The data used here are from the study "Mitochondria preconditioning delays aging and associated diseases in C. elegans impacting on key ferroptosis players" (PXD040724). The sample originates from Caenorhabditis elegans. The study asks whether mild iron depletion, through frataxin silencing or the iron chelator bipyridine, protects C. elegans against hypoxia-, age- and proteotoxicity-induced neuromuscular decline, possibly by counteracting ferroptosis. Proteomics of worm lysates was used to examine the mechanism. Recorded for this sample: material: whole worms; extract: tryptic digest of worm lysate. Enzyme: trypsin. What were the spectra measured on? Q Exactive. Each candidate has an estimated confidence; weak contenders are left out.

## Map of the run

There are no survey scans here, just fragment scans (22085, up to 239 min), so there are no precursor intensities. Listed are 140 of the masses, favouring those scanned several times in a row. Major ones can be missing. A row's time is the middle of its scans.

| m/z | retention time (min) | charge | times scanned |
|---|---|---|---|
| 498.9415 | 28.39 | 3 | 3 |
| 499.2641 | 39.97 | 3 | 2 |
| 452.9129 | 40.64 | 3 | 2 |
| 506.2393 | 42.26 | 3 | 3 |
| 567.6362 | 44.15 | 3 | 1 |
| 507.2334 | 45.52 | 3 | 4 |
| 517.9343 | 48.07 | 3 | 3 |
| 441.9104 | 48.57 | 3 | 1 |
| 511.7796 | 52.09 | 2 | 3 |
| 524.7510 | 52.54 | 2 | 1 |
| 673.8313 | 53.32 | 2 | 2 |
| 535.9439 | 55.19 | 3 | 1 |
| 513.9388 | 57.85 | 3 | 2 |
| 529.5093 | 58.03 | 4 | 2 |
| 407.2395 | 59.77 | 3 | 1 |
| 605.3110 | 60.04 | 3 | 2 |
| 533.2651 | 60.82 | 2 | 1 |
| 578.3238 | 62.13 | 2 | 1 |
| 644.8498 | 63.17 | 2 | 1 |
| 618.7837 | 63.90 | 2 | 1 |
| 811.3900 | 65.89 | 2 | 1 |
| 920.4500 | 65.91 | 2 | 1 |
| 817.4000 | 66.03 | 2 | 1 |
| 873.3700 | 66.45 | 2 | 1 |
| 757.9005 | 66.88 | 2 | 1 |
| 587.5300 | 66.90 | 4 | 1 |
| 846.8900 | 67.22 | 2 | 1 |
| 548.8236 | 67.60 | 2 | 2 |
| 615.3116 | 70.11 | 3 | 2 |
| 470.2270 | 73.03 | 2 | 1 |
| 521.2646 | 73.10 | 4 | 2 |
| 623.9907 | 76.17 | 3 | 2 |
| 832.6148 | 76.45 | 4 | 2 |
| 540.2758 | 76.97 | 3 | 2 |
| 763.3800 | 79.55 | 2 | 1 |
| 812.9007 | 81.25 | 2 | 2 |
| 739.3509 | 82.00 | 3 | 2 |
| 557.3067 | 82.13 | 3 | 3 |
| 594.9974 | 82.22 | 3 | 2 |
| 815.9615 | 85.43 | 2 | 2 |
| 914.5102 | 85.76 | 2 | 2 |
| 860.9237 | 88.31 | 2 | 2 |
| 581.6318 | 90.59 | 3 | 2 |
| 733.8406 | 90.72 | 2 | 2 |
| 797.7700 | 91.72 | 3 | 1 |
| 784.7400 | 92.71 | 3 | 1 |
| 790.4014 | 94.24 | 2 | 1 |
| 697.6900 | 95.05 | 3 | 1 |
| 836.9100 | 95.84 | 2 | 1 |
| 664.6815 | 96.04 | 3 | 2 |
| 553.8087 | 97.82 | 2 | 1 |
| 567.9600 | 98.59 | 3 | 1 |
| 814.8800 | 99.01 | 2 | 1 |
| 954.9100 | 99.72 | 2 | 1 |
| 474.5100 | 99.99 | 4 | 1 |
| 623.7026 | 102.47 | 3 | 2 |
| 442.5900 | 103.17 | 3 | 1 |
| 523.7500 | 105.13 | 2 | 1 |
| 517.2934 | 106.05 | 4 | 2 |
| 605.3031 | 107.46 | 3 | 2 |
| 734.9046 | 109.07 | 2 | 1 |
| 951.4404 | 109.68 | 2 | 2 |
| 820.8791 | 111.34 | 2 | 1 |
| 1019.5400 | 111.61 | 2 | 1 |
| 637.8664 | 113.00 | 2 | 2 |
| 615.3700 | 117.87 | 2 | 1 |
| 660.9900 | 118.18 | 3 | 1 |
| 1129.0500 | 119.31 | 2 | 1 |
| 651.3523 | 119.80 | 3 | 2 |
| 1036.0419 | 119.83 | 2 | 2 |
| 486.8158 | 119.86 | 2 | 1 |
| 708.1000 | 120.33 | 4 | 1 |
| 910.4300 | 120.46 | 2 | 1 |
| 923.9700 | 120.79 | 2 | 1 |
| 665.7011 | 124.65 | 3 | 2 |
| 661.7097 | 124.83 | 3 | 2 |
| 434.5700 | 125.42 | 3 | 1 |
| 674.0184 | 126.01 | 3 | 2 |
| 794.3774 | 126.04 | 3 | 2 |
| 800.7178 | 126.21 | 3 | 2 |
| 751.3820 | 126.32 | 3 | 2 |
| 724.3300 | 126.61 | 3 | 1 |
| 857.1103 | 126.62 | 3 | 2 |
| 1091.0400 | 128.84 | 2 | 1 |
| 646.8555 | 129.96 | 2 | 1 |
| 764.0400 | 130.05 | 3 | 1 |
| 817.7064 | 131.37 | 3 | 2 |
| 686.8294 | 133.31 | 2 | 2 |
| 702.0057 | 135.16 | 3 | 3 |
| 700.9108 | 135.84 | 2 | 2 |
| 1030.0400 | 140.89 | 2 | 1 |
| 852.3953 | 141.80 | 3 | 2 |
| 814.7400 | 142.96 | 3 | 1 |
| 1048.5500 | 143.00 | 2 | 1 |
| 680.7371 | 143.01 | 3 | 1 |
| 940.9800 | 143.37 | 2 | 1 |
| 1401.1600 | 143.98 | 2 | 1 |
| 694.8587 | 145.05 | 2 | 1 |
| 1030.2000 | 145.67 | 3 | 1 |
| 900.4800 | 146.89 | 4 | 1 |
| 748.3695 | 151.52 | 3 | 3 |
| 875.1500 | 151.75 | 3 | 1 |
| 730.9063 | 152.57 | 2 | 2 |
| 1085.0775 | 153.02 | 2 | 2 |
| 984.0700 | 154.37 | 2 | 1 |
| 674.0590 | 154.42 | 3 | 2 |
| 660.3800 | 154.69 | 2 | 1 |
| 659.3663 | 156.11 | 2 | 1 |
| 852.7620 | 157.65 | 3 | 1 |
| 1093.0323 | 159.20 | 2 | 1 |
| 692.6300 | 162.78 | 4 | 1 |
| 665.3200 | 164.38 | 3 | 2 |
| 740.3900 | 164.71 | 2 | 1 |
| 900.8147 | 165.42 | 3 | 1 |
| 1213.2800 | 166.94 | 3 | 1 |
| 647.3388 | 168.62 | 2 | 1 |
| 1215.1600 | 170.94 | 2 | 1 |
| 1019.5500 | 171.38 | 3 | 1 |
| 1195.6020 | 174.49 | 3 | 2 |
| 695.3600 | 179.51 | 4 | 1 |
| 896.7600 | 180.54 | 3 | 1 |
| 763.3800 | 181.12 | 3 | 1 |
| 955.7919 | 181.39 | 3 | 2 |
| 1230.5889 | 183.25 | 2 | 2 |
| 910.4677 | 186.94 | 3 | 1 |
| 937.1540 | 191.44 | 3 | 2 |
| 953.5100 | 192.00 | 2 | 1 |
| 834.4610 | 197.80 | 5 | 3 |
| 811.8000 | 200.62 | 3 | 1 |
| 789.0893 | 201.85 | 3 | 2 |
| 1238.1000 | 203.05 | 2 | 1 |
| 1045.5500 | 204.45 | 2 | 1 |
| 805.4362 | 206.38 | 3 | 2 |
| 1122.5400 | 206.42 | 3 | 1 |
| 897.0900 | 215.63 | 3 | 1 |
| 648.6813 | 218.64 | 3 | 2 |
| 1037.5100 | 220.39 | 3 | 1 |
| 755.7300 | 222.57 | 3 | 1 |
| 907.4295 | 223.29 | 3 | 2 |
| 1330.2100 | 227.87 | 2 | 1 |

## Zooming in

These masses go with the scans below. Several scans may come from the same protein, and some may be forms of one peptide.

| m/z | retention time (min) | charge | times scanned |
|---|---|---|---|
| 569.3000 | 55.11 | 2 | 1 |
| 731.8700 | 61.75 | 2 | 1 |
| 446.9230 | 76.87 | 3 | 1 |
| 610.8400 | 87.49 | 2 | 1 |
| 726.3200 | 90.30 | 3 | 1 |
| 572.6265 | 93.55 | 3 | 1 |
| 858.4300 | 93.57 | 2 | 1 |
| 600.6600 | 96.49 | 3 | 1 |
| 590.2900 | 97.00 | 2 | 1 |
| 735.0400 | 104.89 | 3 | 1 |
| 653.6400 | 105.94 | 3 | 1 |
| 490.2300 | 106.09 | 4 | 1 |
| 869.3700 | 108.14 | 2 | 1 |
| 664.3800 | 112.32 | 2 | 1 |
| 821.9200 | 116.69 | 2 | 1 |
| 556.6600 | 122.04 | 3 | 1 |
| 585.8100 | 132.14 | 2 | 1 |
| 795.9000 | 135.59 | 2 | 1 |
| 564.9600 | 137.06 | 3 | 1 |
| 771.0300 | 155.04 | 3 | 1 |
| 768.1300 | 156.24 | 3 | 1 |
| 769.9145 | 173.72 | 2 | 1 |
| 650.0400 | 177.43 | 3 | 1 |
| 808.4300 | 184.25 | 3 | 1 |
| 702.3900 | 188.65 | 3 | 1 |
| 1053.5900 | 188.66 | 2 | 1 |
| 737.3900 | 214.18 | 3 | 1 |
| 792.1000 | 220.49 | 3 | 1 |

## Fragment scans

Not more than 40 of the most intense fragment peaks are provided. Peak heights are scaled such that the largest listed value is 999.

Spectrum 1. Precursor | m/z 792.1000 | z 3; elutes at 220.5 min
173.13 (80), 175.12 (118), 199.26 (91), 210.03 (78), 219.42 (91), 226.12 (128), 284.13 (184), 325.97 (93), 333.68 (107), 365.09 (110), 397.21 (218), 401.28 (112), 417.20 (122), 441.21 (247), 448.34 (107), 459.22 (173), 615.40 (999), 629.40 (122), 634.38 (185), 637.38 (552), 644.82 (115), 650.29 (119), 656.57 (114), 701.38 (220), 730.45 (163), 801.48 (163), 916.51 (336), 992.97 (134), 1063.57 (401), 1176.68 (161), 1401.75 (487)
Ions assigned:
175.12 → y1
284.13 → internal-PGE
397.21 → internal-PGEL
401.28 → y3
459.22 → b4-18
629.40 → y5
701.38 → y12^2+
730.45 → y6
801.48 → y7
916.51 → y8
1063.57 → y9
1176.68 → y10
1401.75 → y12
Proposed peptide: EFVTVPGELPQLFDATLDILR with an M+1 precursor - 90%
Protein: Dihydroxyacetone phosphate acyltransferase (acl-7, G5EFP8)

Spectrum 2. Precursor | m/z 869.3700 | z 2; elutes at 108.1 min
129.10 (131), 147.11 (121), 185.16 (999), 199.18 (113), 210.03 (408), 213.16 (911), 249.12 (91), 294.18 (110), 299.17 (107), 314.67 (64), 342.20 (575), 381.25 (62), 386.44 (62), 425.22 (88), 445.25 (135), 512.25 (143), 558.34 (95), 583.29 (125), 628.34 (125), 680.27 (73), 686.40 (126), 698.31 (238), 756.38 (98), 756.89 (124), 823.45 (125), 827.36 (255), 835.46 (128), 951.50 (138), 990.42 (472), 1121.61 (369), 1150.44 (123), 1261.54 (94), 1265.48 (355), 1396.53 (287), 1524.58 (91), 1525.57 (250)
Ions assigned: no ion series assigned
Proposed peptide: unidentified

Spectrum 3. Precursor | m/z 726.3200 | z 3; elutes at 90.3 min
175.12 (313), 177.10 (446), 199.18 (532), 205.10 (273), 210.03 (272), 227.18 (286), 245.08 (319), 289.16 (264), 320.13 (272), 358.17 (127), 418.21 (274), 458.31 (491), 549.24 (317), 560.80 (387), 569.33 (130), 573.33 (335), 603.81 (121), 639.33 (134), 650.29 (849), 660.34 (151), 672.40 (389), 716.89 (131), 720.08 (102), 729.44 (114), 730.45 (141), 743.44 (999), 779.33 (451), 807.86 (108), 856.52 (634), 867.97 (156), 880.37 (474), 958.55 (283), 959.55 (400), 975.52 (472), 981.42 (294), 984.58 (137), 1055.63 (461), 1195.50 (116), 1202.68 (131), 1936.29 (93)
Ions assigned: no ion series assigned
Proposed peptide: unidentified

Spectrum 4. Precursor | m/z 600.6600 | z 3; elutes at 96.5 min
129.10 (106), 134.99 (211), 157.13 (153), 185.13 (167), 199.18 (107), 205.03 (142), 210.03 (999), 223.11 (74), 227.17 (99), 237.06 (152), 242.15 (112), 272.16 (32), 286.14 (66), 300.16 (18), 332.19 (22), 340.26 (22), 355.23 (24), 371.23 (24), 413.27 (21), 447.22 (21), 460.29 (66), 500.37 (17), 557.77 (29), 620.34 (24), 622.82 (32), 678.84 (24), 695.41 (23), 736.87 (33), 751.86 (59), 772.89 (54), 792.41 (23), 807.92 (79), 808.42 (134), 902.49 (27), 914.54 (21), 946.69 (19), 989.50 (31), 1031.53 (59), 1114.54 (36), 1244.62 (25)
Ions assigned:
129.10 → y1-18
157.13 → a2
185.13 → b2
242.15 → internal-AAV
300.16 → internal-AVE
332.19 → y3
371.23 → internal-LEK
460.29 → y4
622.82 → y11^2+
678.84 → y12-17^2+
736.87 → y13^2+
807.92 → y15^2+
808.42 → y15^2+ isotope
902.49 → y8
1031.53 → y9
1244.62 → y11
Proposed peptide: LAAAVENVEAELEKQGK with an M+1 precursor - 90%
Protein: Ribosome-binding protein 1 (tcc-1, Q9GRZ9)

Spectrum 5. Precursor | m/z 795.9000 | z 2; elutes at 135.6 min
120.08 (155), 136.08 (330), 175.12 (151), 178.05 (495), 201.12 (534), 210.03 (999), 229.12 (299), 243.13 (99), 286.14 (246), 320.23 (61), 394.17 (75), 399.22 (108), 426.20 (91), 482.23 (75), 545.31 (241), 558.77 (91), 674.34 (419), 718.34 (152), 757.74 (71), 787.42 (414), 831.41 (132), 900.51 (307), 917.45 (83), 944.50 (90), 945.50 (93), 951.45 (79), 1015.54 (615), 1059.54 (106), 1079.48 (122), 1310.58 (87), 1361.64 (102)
Ions assigned:
175.12 → y1
201.12 → a2
229.12 → b2
243.13 → internal-LE
426.20 → b4-18
545.31 → y4
674.34 → y5
787.42 → y6
900.51 → y7
1015.54 → y8
Proposed peptide: DITNMDLLEEQIR with an M+1 precursor - 90%

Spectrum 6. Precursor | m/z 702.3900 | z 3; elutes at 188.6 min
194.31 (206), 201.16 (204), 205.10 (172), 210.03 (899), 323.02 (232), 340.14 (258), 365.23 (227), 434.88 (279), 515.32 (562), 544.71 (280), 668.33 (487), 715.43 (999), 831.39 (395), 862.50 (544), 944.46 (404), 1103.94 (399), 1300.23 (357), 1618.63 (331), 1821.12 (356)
Ions assigned:
515.32 → y5
668.33 → b6
715.43 → y7
831.39 → b7
862.50 → y8
944.46 → b8
Proposed peptide: VPDENIYLVSLFISPTGLK - 90%
Protein: Phosphoribosyltransferase domain-containing protein (C47B2.2, Q9U3L5)

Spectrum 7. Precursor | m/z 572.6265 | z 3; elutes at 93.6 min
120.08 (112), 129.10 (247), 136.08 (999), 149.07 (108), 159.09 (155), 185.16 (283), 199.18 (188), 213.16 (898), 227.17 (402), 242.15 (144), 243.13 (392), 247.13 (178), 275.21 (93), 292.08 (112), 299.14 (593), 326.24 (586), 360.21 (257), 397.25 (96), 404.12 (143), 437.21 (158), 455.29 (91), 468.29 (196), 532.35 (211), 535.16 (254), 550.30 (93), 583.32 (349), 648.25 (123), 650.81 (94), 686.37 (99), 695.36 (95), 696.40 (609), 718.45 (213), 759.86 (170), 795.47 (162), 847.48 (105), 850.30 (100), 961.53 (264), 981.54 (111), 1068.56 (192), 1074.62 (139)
Ions assigned:
129.10 → y1-18
136.08 → Imm-Y
159.09 → Imm-W
275.21 → y2
299.14 → a2
532.35 → y5
686.37 → y12-18^2+
695.36 → y12^2+
718.45 → y7
847.48 → y8
961.53 → y9
1074.62 → y10
Proposed peptide: YYEWLNESVSGIKK - 99%
Protein: Ribosome-binding protein 1 (tcc-1, Q9GRZ9)
Apparently also in the isolation window: MC[Carbamidomethyl]DQISDAVLDAHLK (3+, m/z 572.61): b2 292.08, y3 397.25, y4 468.29, b4 535.16, y5 583.32, b5 648.25, y6 696.40, y7 795.47, b7 850.30, y10 1068.56

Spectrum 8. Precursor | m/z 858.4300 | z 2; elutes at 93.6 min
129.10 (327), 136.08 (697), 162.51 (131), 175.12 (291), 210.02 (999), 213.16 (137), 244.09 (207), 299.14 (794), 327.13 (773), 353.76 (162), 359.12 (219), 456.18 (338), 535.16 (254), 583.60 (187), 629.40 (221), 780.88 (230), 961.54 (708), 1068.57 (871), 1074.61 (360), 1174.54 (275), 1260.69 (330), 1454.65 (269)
Ions assigned:
129.10 → y1-18
136.08 → Imm-Y
244.09 → internal-NE
299.14 → a2
327.13 → b2
456.18 → b3
1074.61 → y10
1260.69 → y11
Proposed peptide: YYEWLNESVSGIKK - 90%
Protein: Ribosome-binding protein 1 (tcc-1, Q9GRZ9)

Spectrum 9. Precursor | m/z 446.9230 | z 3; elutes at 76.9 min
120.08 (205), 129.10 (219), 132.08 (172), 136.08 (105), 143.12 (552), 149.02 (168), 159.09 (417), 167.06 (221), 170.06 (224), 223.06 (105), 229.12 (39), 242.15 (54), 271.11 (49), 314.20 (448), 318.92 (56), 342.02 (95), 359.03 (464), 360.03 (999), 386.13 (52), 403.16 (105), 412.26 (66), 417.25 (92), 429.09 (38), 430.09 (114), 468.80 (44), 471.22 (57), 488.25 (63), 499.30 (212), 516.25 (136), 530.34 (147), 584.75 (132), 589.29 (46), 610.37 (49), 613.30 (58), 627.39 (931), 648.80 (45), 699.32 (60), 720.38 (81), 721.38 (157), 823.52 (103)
Ions assigned:
129.10 → y1-18
159.09 → Imm-W
314.20 → y5^2+
403.16 → b3
412.26 → y7^2+
417.25 → y3
468.80 → y8^2+
488.25 → a4
516.25 → b4
530.34 → y4
610.37 → y5-17
613.30 → b5
627.39 → y5
823.52 → y7
Proposed peptide: WTDLPVPINRK - 99%
Protein: 3-hydroxyanthranilate 3,4-dioxygenase (haao-1, Q19341)

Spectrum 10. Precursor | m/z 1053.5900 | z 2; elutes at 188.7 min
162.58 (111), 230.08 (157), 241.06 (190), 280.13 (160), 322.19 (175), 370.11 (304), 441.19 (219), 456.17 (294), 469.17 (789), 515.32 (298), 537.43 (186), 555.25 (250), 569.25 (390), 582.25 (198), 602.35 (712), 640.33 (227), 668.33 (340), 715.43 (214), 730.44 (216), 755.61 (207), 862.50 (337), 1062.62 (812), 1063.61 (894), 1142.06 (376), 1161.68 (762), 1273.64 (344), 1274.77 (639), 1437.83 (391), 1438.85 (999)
Ions assigned:
456.17 → internal-PDEN
515.32 → y5
555.25 → b5
569.25 → internal-PDENI
602.35 → y6
640.33 → a6
668.33 → b6
715.43 → y7
862.50 → y8
1062.62 → y10
1161.68 → y11
1274.77 → y12
1437.83 → y13
Proposed peptide: VPDENIYLVSLFISPTGLK with an M+1 precursor - 99%
Protein: Phosphoribosyltransferase domain-containing protein (C47B2.2, Q9U3L5)

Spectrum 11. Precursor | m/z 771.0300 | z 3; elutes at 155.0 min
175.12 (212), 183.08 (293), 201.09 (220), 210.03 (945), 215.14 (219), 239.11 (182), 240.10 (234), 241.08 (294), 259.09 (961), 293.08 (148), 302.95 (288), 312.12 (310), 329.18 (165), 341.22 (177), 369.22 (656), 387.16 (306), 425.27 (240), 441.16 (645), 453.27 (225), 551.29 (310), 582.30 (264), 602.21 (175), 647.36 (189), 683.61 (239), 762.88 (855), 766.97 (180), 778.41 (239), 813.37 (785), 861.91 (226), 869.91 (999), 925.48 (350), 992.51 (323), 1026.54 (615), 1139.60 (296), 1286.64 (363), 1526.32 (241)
Ions assigned:
175.12 → y1
183.08 → b2-18
201.09 → b2
239.11 → internal-HT
241.08 → internal-EE-18
259.09 → internal-EE
312.12 → b3-18
441.16 → b4-18
551.29 → y4
582.30 → y9^2+
647.36 → y5-17
778.41 → y6
813.37 → y13^2+
869.91 → y14^2+
925.48 → y7
1026.54 → y8
Proposed peptide: EAEEILDEMSHTFNLYNVR with an M+1 precursor - 99%
Protein: Dihydroxyacetone phosphate acyltransferase (acl-7, G5EFP8)

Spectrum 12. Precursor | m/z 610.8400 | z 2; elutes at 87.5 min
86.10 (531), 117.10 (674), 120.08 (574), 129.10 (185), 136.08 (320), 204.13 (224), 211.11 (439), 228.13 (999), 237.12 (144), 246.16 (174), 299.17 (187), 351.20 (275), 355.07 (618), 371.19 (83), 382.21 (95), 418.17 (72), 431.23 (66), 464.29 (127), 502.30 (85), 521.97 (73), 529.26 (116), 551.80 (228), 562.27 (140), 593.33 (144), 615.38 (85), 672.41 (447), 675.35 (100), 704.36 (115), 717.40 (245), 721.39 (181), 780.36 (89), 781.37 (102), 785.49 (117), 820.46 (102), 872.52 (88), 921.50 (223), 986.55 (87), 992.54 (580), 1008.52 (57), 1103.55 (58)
Ions assigned:
86.10 → Imm-L/I
120.08 → Imm-F
418.17 → b4-18
502.30 → y4
615.38 → y5
672.41 → y6
785.49 → y7
872.52 → y8
986.55 → y9
Proposed peptide: FSNSIGLVVER - 90%
Protein: 3-hydroxyanthranilate 3,4-dioxygenase (haao-1, Q19341)
Apparently also in the isolation window: VQATVQEIFGK (2+, m/z 610.34): y2 204.13, b2 228.13, b3 299.17, y3 351.20, y4 464.29, y5 593.33, y7 820.46, y8 921.50, y9 992.54

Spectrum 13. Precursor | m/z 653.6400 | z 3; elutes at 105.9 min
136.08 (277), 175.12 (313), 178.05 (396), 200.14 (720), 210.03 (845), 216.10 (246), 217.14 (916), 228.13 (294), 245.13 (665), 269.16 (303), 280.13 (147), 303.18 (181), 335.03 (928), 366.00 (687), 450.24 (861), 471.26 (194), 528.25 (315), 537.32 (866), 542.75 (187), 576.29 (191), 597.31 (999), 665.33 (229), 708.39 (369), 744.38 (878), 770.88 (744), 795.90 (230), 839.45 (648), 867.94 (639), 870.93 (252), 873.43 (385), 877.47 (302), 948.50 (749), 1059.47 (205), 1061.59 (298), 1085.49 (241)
Ions assigned:
175.12 → y1
303.18 → y2
450.24 → y3
528.25 → b4
597.31 → y4
744.38 → y5
873.43 → y6
1059.47 → y8
1085.49 → b9
Proposed peptide: KDFHLEEGEEFFFQR with an M+1 precursor - 99%
Protein: 3-hydroxyanthranilate 3,4-dioxygenase (haao-1, Q19341)

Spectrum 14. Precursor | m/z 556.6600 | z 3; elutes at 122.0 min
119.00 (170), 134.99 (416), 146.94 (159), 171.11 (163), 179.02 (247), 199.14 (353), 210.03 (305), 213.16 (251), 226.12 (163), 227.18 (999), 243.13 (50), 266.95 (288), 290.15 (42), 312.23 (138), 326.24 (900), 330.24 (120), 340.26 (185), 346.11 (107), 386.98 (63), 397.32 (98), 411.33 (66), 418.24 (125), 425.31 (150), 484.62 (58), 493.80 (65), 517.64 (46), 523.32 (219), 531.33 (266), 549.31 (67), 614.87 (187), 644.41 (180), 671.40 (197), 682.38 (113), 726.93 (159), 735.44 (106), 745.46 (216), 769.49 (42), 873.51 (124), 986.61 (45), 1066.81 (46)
Ions assigned:
171.11 → a2
290.15 → y2
418.24 → y3
493.80 → y8^2+
531.33 → y4
549.31 → y9-18^2+
614.87 → y10^2+
644.41 → y5
671.40 → y11^2+
682.38 → b6
726.93 → y12-17^2+
735.44 → y12^2+
745.46 → y6
873.51 → y7
986.61 → y8
Proposed peptide: TPQILELQTILKDR - 99%
Protein: Phosphoribosyltransferase domain-containing protein (C47B2.2, Q9U3L5)

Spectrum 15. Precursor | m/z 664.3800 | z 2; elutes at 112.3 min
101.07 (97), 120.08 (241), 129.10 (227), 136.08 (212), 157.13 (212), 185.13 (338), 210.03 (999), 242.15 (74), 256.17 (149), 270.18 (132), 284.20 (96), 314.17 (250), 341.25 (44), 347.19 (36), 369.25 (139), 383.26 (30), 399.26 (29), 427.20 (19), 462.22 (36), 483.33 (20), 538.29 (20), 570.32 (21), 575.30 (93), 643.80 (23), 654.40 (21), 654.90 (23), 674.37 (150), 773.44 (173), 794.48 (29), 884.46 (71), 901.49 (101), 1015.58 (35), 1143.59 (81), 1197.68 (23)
Ions assigned:
101.07 → Imm-Q
129.10 → y1-18
157.13 → a2
185.13 → b2
314.17 → b3
347.19 → y3
462.22 → y4
538.29 → b5-17
575.30 → y5
674.37 → y6
773.44 → y7
884.46 → y8-17
901.49 → y8
Proposed peptide: LAELQVVLDAEK - 99%
Protein: Ribosome-binding protein 1 (tcc-1, Q9GRZ9)

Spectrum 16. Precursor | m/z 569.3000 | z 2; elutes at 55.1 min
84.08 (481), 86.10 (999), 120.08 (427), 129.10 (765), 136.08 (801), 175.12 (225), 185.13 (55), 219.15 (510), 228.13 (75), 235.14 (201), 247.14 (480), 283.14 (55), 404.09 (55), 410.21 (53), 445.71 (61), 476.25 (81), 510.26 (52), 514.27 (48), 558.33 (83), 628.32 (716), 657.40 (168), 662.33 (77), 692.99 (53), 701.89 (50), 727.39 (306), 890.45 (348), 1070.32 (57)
Ions assigned:
120.08 → Imm-F
136.08 → Imm-Y
175.12 → y1
219.15 → a2
247.14 → b2
410.21 → b3
514.27 → y4
628.32 → y6
727.39 → y7
890.45 → y8
Proposed peptide: VFYVGGPNQR with an M+1 precursor - 99%
Protein: 3-hydroxyanthranilate 3,4-dioxygenase (haao-1, Q19341)

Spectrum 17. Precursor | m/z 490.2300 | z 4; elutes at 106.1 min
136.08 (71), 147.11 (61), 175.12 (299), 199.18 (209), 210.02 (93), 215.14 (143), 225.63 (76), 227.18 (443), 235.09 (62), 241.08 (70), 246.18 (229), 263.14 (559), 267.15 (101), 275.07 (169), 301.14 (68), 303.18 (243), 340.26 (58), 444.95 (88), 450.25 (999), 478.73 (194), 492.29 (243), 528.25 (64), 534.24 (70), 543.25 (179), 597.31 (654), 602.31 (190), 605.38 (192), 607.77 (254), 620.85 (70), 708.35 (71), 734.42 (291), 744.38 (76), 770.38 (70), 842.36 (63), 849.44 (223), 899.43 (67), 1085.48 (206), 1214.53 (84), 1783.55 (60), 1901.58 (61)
Ions assigned:
175.12 → y1
225.63 → y3^2+
303.18 → y2
450.25 → y3
478.73 → b8^2+
528.25 → b4
534.24 → b9-18^2+
543.25 → b9^2+
597.31 → y4
607.77 → b10^2+
744.38 → y5
770.38 → b6
899.43 → b7
1085.48 → b9
1214.53 → b10
Proposed peptide: KDFHLEEGEEFFFQR - 99%
Protein: 3-hydroxyanthranilate 3,4-dioxygenase (haao-1, Q19341)

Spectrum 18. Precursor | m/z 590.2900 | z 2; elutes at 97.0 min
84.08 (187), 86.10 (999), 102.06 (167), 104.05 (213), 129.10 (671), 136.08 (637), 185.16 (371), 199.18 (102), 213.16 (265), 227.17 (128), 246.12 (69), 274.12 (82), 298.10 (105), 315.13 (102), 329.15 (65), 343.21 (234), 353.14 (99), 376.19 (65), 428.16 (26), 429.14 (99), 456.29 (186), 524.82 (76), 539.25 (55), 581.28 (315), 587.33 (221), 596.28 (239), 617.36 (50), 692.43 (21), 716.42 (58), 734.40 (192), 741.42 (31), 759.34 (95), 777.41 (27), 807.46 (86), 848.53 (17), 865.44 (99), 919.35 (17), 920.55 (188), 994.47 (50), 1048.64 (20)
Ions assigned:
86.10 → Imm-L/I
102.06 → Imm-E
104.05 → Imm-M
298.10 → b3-17
315.13 → b3
343.21 → y3
428.16 → b4-18
429.14 → b4-17
456.29 → y4
581.28 → precursor-18^2+
587.33 → y5
734.40 → y6
865.44 → y7
Proposed peptide: QGEMFMLPAR - 90%
Protein: 3-hydroxyanthranilate 3,4-dioxygenase (haao-1, Q19341)

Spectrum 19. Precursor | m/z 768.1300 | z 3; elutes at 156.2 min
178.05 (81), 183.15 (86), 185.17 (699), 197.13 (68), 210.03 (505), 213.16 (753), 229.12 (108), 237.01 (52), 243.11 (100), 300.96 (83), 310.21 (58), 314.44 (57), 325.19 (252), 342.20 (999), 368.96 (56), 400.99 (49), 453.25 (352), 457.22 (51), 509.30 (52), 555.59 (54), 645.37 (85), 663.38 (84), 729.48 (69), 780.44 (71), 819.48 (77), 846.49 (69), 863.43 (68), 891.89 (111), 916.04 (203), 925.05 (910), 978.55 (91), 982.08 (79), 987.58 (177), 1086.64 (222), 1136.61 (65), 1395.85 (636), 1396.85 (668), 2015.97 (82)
Ions assigned:
185.17 → a2
213.16 → b2
229.12 → internal-VE
243.11 → internal-NQ
310.21 → internal-PLV
325.19 → internal-PLN
342.20 → b3
453.25 → internal-PLNQ
729.48 → y6
819.48 → y14^2+
916.04 → y16-17^2+
987.58 → y8
1086.64 → y9
1395.85 → y12
1396.85 → y12 isotope
Proposed peptide: IVEIPLNQPLVVEEVIELKK - 90%
Protein: Ribosome-binding protein 1 (tcc-1, Q9GRZ9)

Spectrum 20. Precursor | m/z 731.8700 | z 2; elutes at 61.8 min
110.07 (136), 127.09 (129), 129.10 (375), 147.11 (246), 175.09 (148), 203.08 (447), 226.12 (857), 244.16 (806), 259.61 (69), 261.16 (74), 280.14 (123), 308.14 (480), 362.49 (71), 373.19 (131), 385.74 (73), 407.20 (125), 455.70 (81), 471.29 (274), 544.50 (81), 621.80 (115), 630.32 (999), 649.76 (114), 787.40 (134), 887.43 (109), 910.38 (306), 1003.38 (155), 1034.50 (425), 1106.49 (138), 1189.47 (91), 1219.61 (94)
Ions assigned:
110.07 → Imm-H
129.10 → y1-18
147.11 → y1
244.16 → y2
280.14 → a3
308.14 → b3
407.20 → b4
455.70 → b9^2+
910.38 → b9
1106.49 → b11
1219.61 → b12
Proposed peptide: [Acetyl]-AGHVNGTC[Carbamidomethyl]APVIPK - 90%
Protein: Phosphoribosyltransferase domain-containing protein (C47B2.2, Q9U3L5)

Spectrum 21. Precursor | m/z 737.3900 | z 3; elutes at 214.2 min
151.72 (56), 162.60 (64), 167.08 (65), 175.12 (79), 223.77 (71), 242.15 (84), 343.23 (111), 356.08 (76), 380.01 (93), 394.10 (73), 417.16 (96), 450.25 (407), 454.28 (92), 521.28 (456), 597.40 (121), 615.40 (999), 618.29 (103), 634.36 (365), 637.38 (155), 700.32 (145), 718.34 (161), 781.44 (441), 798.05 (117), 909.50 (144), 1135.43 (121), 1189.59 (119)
Ions assigned:
175.12 → y1
242.15 → internal-LAG
450.25 → y4
521.28 → y5
634.36 → y6
781.44 → y7
909.50 → y8
Proposed peptide: LSGLPELDEAYIQFLAGAFR - 90%
Protein: Ribosome-binding protein 1 (tcc-1, Q9GRZ9)

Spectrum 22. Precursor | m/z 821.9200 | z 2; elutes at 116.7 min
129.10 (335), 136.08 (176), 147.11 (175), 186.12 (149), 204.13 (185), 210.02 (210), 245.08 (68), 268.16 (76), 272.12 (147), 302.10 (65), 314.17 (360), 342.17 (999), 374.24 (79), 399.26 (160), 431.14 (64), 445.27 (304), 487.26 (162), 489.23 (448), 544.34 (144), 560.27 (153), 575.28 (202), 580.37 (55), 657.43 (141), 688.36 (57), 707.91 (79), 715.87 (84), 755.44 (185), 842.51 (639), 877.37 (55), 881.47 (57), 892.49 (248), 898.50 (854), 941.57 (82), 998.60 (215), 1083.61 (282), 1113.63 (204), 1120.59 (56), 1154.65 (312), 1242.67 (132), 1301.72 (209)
Ions assigned:
129.10 → a2
147.11 → y1
272.12 → b3
302.10 → internal-GDE
374.24 → y3
431.14 → internal-GDEE
445.27 → y4
544.34 → y5
657.43 → y6
842.51 → y8
941.57 → y9
998.60 → y10
1113.63 → y11
1242.67 → y12
Proposed peptide: VGDEEDGVGQLVANLK - 99%
Protein: Phosphoribosyltransferase domain-containing protein (C47B2.2, Q9U3L5)

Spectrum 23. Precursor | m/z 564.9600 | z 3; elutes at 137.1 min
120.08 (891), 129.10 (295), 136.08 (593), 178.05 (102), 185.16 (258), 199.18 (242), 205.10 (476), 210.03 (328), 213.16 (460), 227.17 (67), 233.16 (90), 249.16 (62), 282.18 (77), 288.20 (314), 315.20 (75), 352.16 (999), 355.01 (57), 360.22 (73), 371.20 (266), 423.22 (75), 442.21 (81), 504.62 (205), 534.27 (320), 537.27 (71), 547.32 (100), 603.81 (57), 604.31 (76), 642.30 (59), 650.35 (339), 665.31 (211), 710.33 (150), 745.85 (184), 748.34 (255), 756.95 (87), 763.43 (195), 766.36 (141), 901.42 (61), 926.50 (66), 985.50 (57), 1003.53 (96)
Ions assigned:
120.08 → b2-17^2+
129.10 → y1-18
136.08 → Imm-Y
199.18 → internal-LL-28
227.17 → internal-LL
371.20 → b3
423.22 → y3
534.27 → b4
537.27 → y4
650.35 → y5
665.31 → b5
710.33 → y11-17^2+
748.34 → b6-18
763.43 → y6
766.36 → b6
926.50 → y7
Proposed peptide: RVDYMTYLLNFEK with an M+1 precursor - 99%
Protein: Matrin-type domain-containing protein (prp-9, Q22469)

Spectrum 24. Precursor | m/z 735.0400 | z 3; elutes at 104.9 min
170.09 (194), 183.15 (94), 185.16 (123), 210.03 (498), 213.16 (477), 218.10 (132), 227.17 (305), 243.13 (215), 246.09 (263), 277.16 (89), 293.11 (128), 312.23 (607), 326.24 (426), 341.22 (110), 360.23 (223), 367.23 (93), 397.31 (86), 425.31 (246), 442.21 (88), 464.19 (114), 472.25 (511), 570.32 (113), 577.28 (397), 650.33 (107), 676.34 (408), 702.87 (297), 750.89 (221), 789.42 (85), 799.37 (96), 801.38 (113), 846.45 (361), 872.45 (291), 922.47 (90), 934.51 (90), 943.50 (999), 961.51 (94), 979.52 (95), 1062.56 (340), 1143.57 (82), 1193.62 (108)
Ions assigned:
185.16 → internal-LV-28
213.16 → internal-LV
218.10 → a2
227.17 → internal-IL
243.13 → internal-LE
246.09 → b2
326.24 → internal-LVI
367.23 → internal-PGLV
442.21 → b4-18
464.19 → y3
472.25 → y8^2+
577.28 → y4
676.34 → y5
789.42 → y6
846.45 → y7
872.45 → y15^2+
943.50 → y8
979.52 → y17^2+
Proposed peptide: NMTILEKTEAEPGLVIC[Carbamidomethyl]ER - 99%
Protein: Ribosome-binding protein 1 (tcc-1, Q9GRZ9)

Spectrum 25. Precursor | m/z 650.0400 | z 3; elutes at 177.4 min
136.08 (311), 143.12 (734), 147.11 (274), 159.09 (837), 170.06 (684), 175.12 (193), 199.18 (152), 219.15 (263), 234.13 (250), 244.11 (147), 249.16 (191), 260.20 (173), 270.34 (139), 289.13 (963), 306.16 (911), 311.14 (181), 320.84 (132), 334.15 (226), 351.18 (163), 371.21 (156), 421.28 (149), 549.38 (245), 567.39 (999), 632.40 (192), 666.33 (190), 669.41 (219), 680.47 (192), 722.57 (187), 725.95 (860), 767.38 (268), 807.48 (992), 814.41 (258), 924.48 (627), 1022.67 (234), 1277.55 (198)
Ions assigned:
136.08 → Imm-Y
147.11 → y1
159.09 → Imm-W
260.20 → y2
306.16 → a2
311.14 → internal-FY
334.15 → b2
421.28 → internal-LPPL
567.39 → y5
669.41 → y12^2+
680.47 → y6
725.95 → y13^2+
807.48 → y14^2+
1022.67 → y9
Proposed peptide: WFYLTDVVKDLPPLIK with an M+1 precursor - 99%
Protein: 3-hydroxyanthranilate 3,4-dioxygenase (haao-1, Q19341)

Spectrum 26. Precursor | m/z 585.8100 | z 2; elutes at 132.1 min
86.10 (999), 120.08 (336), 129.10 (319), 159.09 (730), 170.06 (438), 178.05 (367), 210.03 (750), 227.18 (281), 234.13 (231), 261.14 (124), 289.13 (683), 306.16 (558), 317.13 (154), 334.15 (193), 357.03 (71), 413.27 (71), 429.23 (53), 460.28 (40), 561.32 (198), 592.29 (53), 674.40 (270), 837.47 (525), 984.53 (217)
Ions assigned:
86.10 → Imm-L/I
120.08 → Imm-F
129.10 → y1-18
159.09 → Imm-W
306.16 → a2
334.15 → b2
429.23 → internal-LTDV
460.28 → y4
561.32 → y5
592.29 → b4-18
674.40 → y6
837.47 → y7
984.53 → y8
Proposed peptide: WFYLTDVVK - 99%
Protein: 3-hydroxyanthranilate 3,4-dioxygenase (haao-1, Q19341)

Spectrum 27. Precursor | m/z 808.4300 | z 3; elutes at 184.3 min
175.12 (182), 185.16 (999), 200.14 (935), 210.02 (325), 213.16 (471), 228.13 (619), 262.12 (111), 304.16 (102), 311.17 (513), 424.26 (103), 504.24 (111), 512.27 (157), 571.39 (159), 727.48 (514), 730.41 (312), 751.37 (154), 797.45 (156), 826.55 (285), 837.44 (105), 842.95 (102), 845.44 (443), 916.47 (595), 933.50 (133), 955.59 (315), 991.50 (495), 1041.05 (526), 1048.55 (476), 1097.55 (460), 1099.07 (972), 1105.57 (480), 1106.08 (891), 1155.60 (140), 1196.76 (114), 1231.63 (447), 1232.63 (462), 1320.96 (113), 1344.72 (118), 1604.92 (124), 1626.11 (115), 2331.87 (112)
Ions assigned:
175.12 → y1
200.14 → a2
228.13 → b2
304.16 → y2
311.17 → b3-18
424.26 → b4-18
504.24 → y4
730.41 → y6
845.44 → y7
916.47 → y8
991.50 → y18^2+
1231.63 → y11
1232.63 → y11 isotope
1344.72 → y12
Proposed peptide: NLTLAQTEAHIMALADILAEER - 90%
Protein: Matrin-type domain-containing protein (prp-9, Q22469)

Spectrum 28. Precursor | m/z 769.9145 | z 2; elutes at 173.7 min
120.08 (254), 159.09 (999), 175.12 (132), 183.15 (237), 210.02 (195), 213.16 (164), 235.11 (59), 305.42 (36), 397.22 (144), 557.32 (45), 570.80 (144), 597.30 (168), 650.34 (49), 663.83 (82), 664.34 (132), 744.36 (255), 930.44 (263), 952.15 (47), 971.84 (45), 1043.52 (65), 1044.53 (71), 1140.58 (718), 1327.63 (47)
Ions assigned:
120.08 → Imm-F
159.09 → Imm-W
175.12 → y1
213.16 → b2
397.22 → internal-LWP
570.80 → y9^2+
597.30 → y5
663.83 → y10^2+
664.34 → y10^2+ isotope
744.36 → y6
930.44 → y7
1043.52 → y8
1044.53 → y8 isotope
1140.58 → y9
Proposed peptide: VLWPLWFGTYTR - 99%
Protein: EndoU domain-containing protein (endu-2, Q9GYM9)

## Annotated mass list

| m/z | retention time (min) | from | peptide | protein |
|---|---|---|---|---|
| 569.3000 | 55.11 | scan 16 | VFYVGGPNQR with an M+1 precursor | haao-1 |
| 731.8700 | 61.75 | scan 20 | [Acetyl]-AGHVNGTC[Carbamidomethyl]APVIPK | C47B2.2 |
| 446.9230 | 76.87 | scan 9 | WTDLPVPINRK | haao-1 |
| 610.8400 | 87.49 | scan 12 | FSNSIGLVVER | haao-1 |
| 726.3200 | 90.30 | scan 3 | unlabelled | - |
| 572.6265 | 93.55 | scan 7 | YYEWLNESVSGIKK | tcc-1 |
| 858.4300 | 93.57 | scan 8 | YYEWLNESVSGIKK | tcc-1 |
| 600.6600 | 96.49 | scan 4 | LAAAVENVEAELEKQGK with an M+1 precursor | tcc-1 |
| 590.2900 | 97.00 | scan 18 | QGEMFMLPAR | haao-1 |
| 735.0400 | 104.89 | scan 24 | NMTILEKTEAEPGLVIC[Carbamidomethyl]ER | tcc-1 |
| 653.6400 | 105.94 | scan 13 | KDFHLEEGEEFFFQR with an M+1 precursor | haao-1 |
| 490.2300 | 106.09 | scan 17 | KDFHLEEGEEFFFQR | haao-1 |
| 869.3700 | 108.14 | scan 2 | unlabelled | - |
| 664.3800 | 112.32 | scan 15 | LAELQVVLDAEK | tcc-1 |
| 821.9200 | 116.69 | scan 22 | VGDEEDGVGQLVANLK | C47B2.2 |
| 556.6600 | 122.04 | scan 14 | TPQILELQTILKDR | C47B2.2 |
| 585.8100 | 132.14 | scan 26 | WFYLTDVVK | haao-1 |
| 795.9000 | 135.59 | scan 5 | DITNMDLLEEQIR with an M+1 precursor | - |
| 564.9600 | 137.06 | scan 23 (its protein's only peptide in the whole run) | RVDYMTYLLNFEK with an M+1 precursor | prp-9 (rests on one peptide) |
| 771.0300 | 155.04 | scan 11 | EAEEILDEMSHTFNLYNVR with an M+1 precursor | acl-7 |
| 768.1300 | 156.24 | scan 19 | IVEIPLNQPLVVEEVIELKK | tcc-1 |
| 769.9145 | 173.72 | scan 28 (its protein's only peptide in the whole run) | VLWPLWFGTYTR | endu-2 (rests on one peptide) |
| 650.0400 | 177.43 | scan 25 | WFYLTDVVKDLPPLIK with an M+1 precursor | haao-1 |
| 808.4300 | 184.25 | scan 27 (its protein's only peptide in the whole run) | NLTLAQTEAHIMALADILAEER | prp-9 (rests on one peptide) |
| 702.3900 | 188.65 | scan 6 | VPDENIYLVSLFISPTGLK | C47B2.2 |
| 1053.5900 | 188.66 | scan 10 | VPDENIYLVSLFISPTGLK with an M+1 precursor | C47B2.2 |
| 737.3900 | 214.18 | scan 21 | LSGLPELDEAYIQFLAGAFR | tcc-1 |
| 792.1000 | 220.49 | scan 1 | EFVTVPGELPQLFDATLDILR with an M+1 precursor | acl-7 |

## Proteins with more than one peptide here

- Scans 1 and 11: 2 peptides of Dihydroxyacetone phosphate acyltransferase (acl-7, G5EFP8). These scans cover residues 88-106 and 520-540 of its 671 residues.
- Scans 4, 7, 8, 15, 19, 21 and 24: 6 peptides of Ribosome-binding protein 1 (tcc-1, Q9GRZ9). These scans cover residues 162-181, 341-357, 462-473, 476-495, 539-557 and 581-594 of its 676 residues.
- Scans 6, 10, 14, 20 and 22: 4 peptides of Phosphoribosyltransferase domain-containing protein (C47B2.2, Q9U3L5). These scans cover residues 2-31, 43-56 and 181-199 of its 231 residues.
- Scans 9, 12, 13, 16, 17, 18, 25 and 26: 7 peptides of 3-hydroxyanthranilate 3,4-dioxygenase (haao-1, Q19341). These scans cover residues 36-60, 81-90, 98-108, 133-148 and 176-186 of its 281 residues.
- Scans 23 and 27: 2 peptides of Matrin-type domain-containing protein (prp-9, Q22469). These scans cover residues 157-169 and 316-337 of its 500 residues.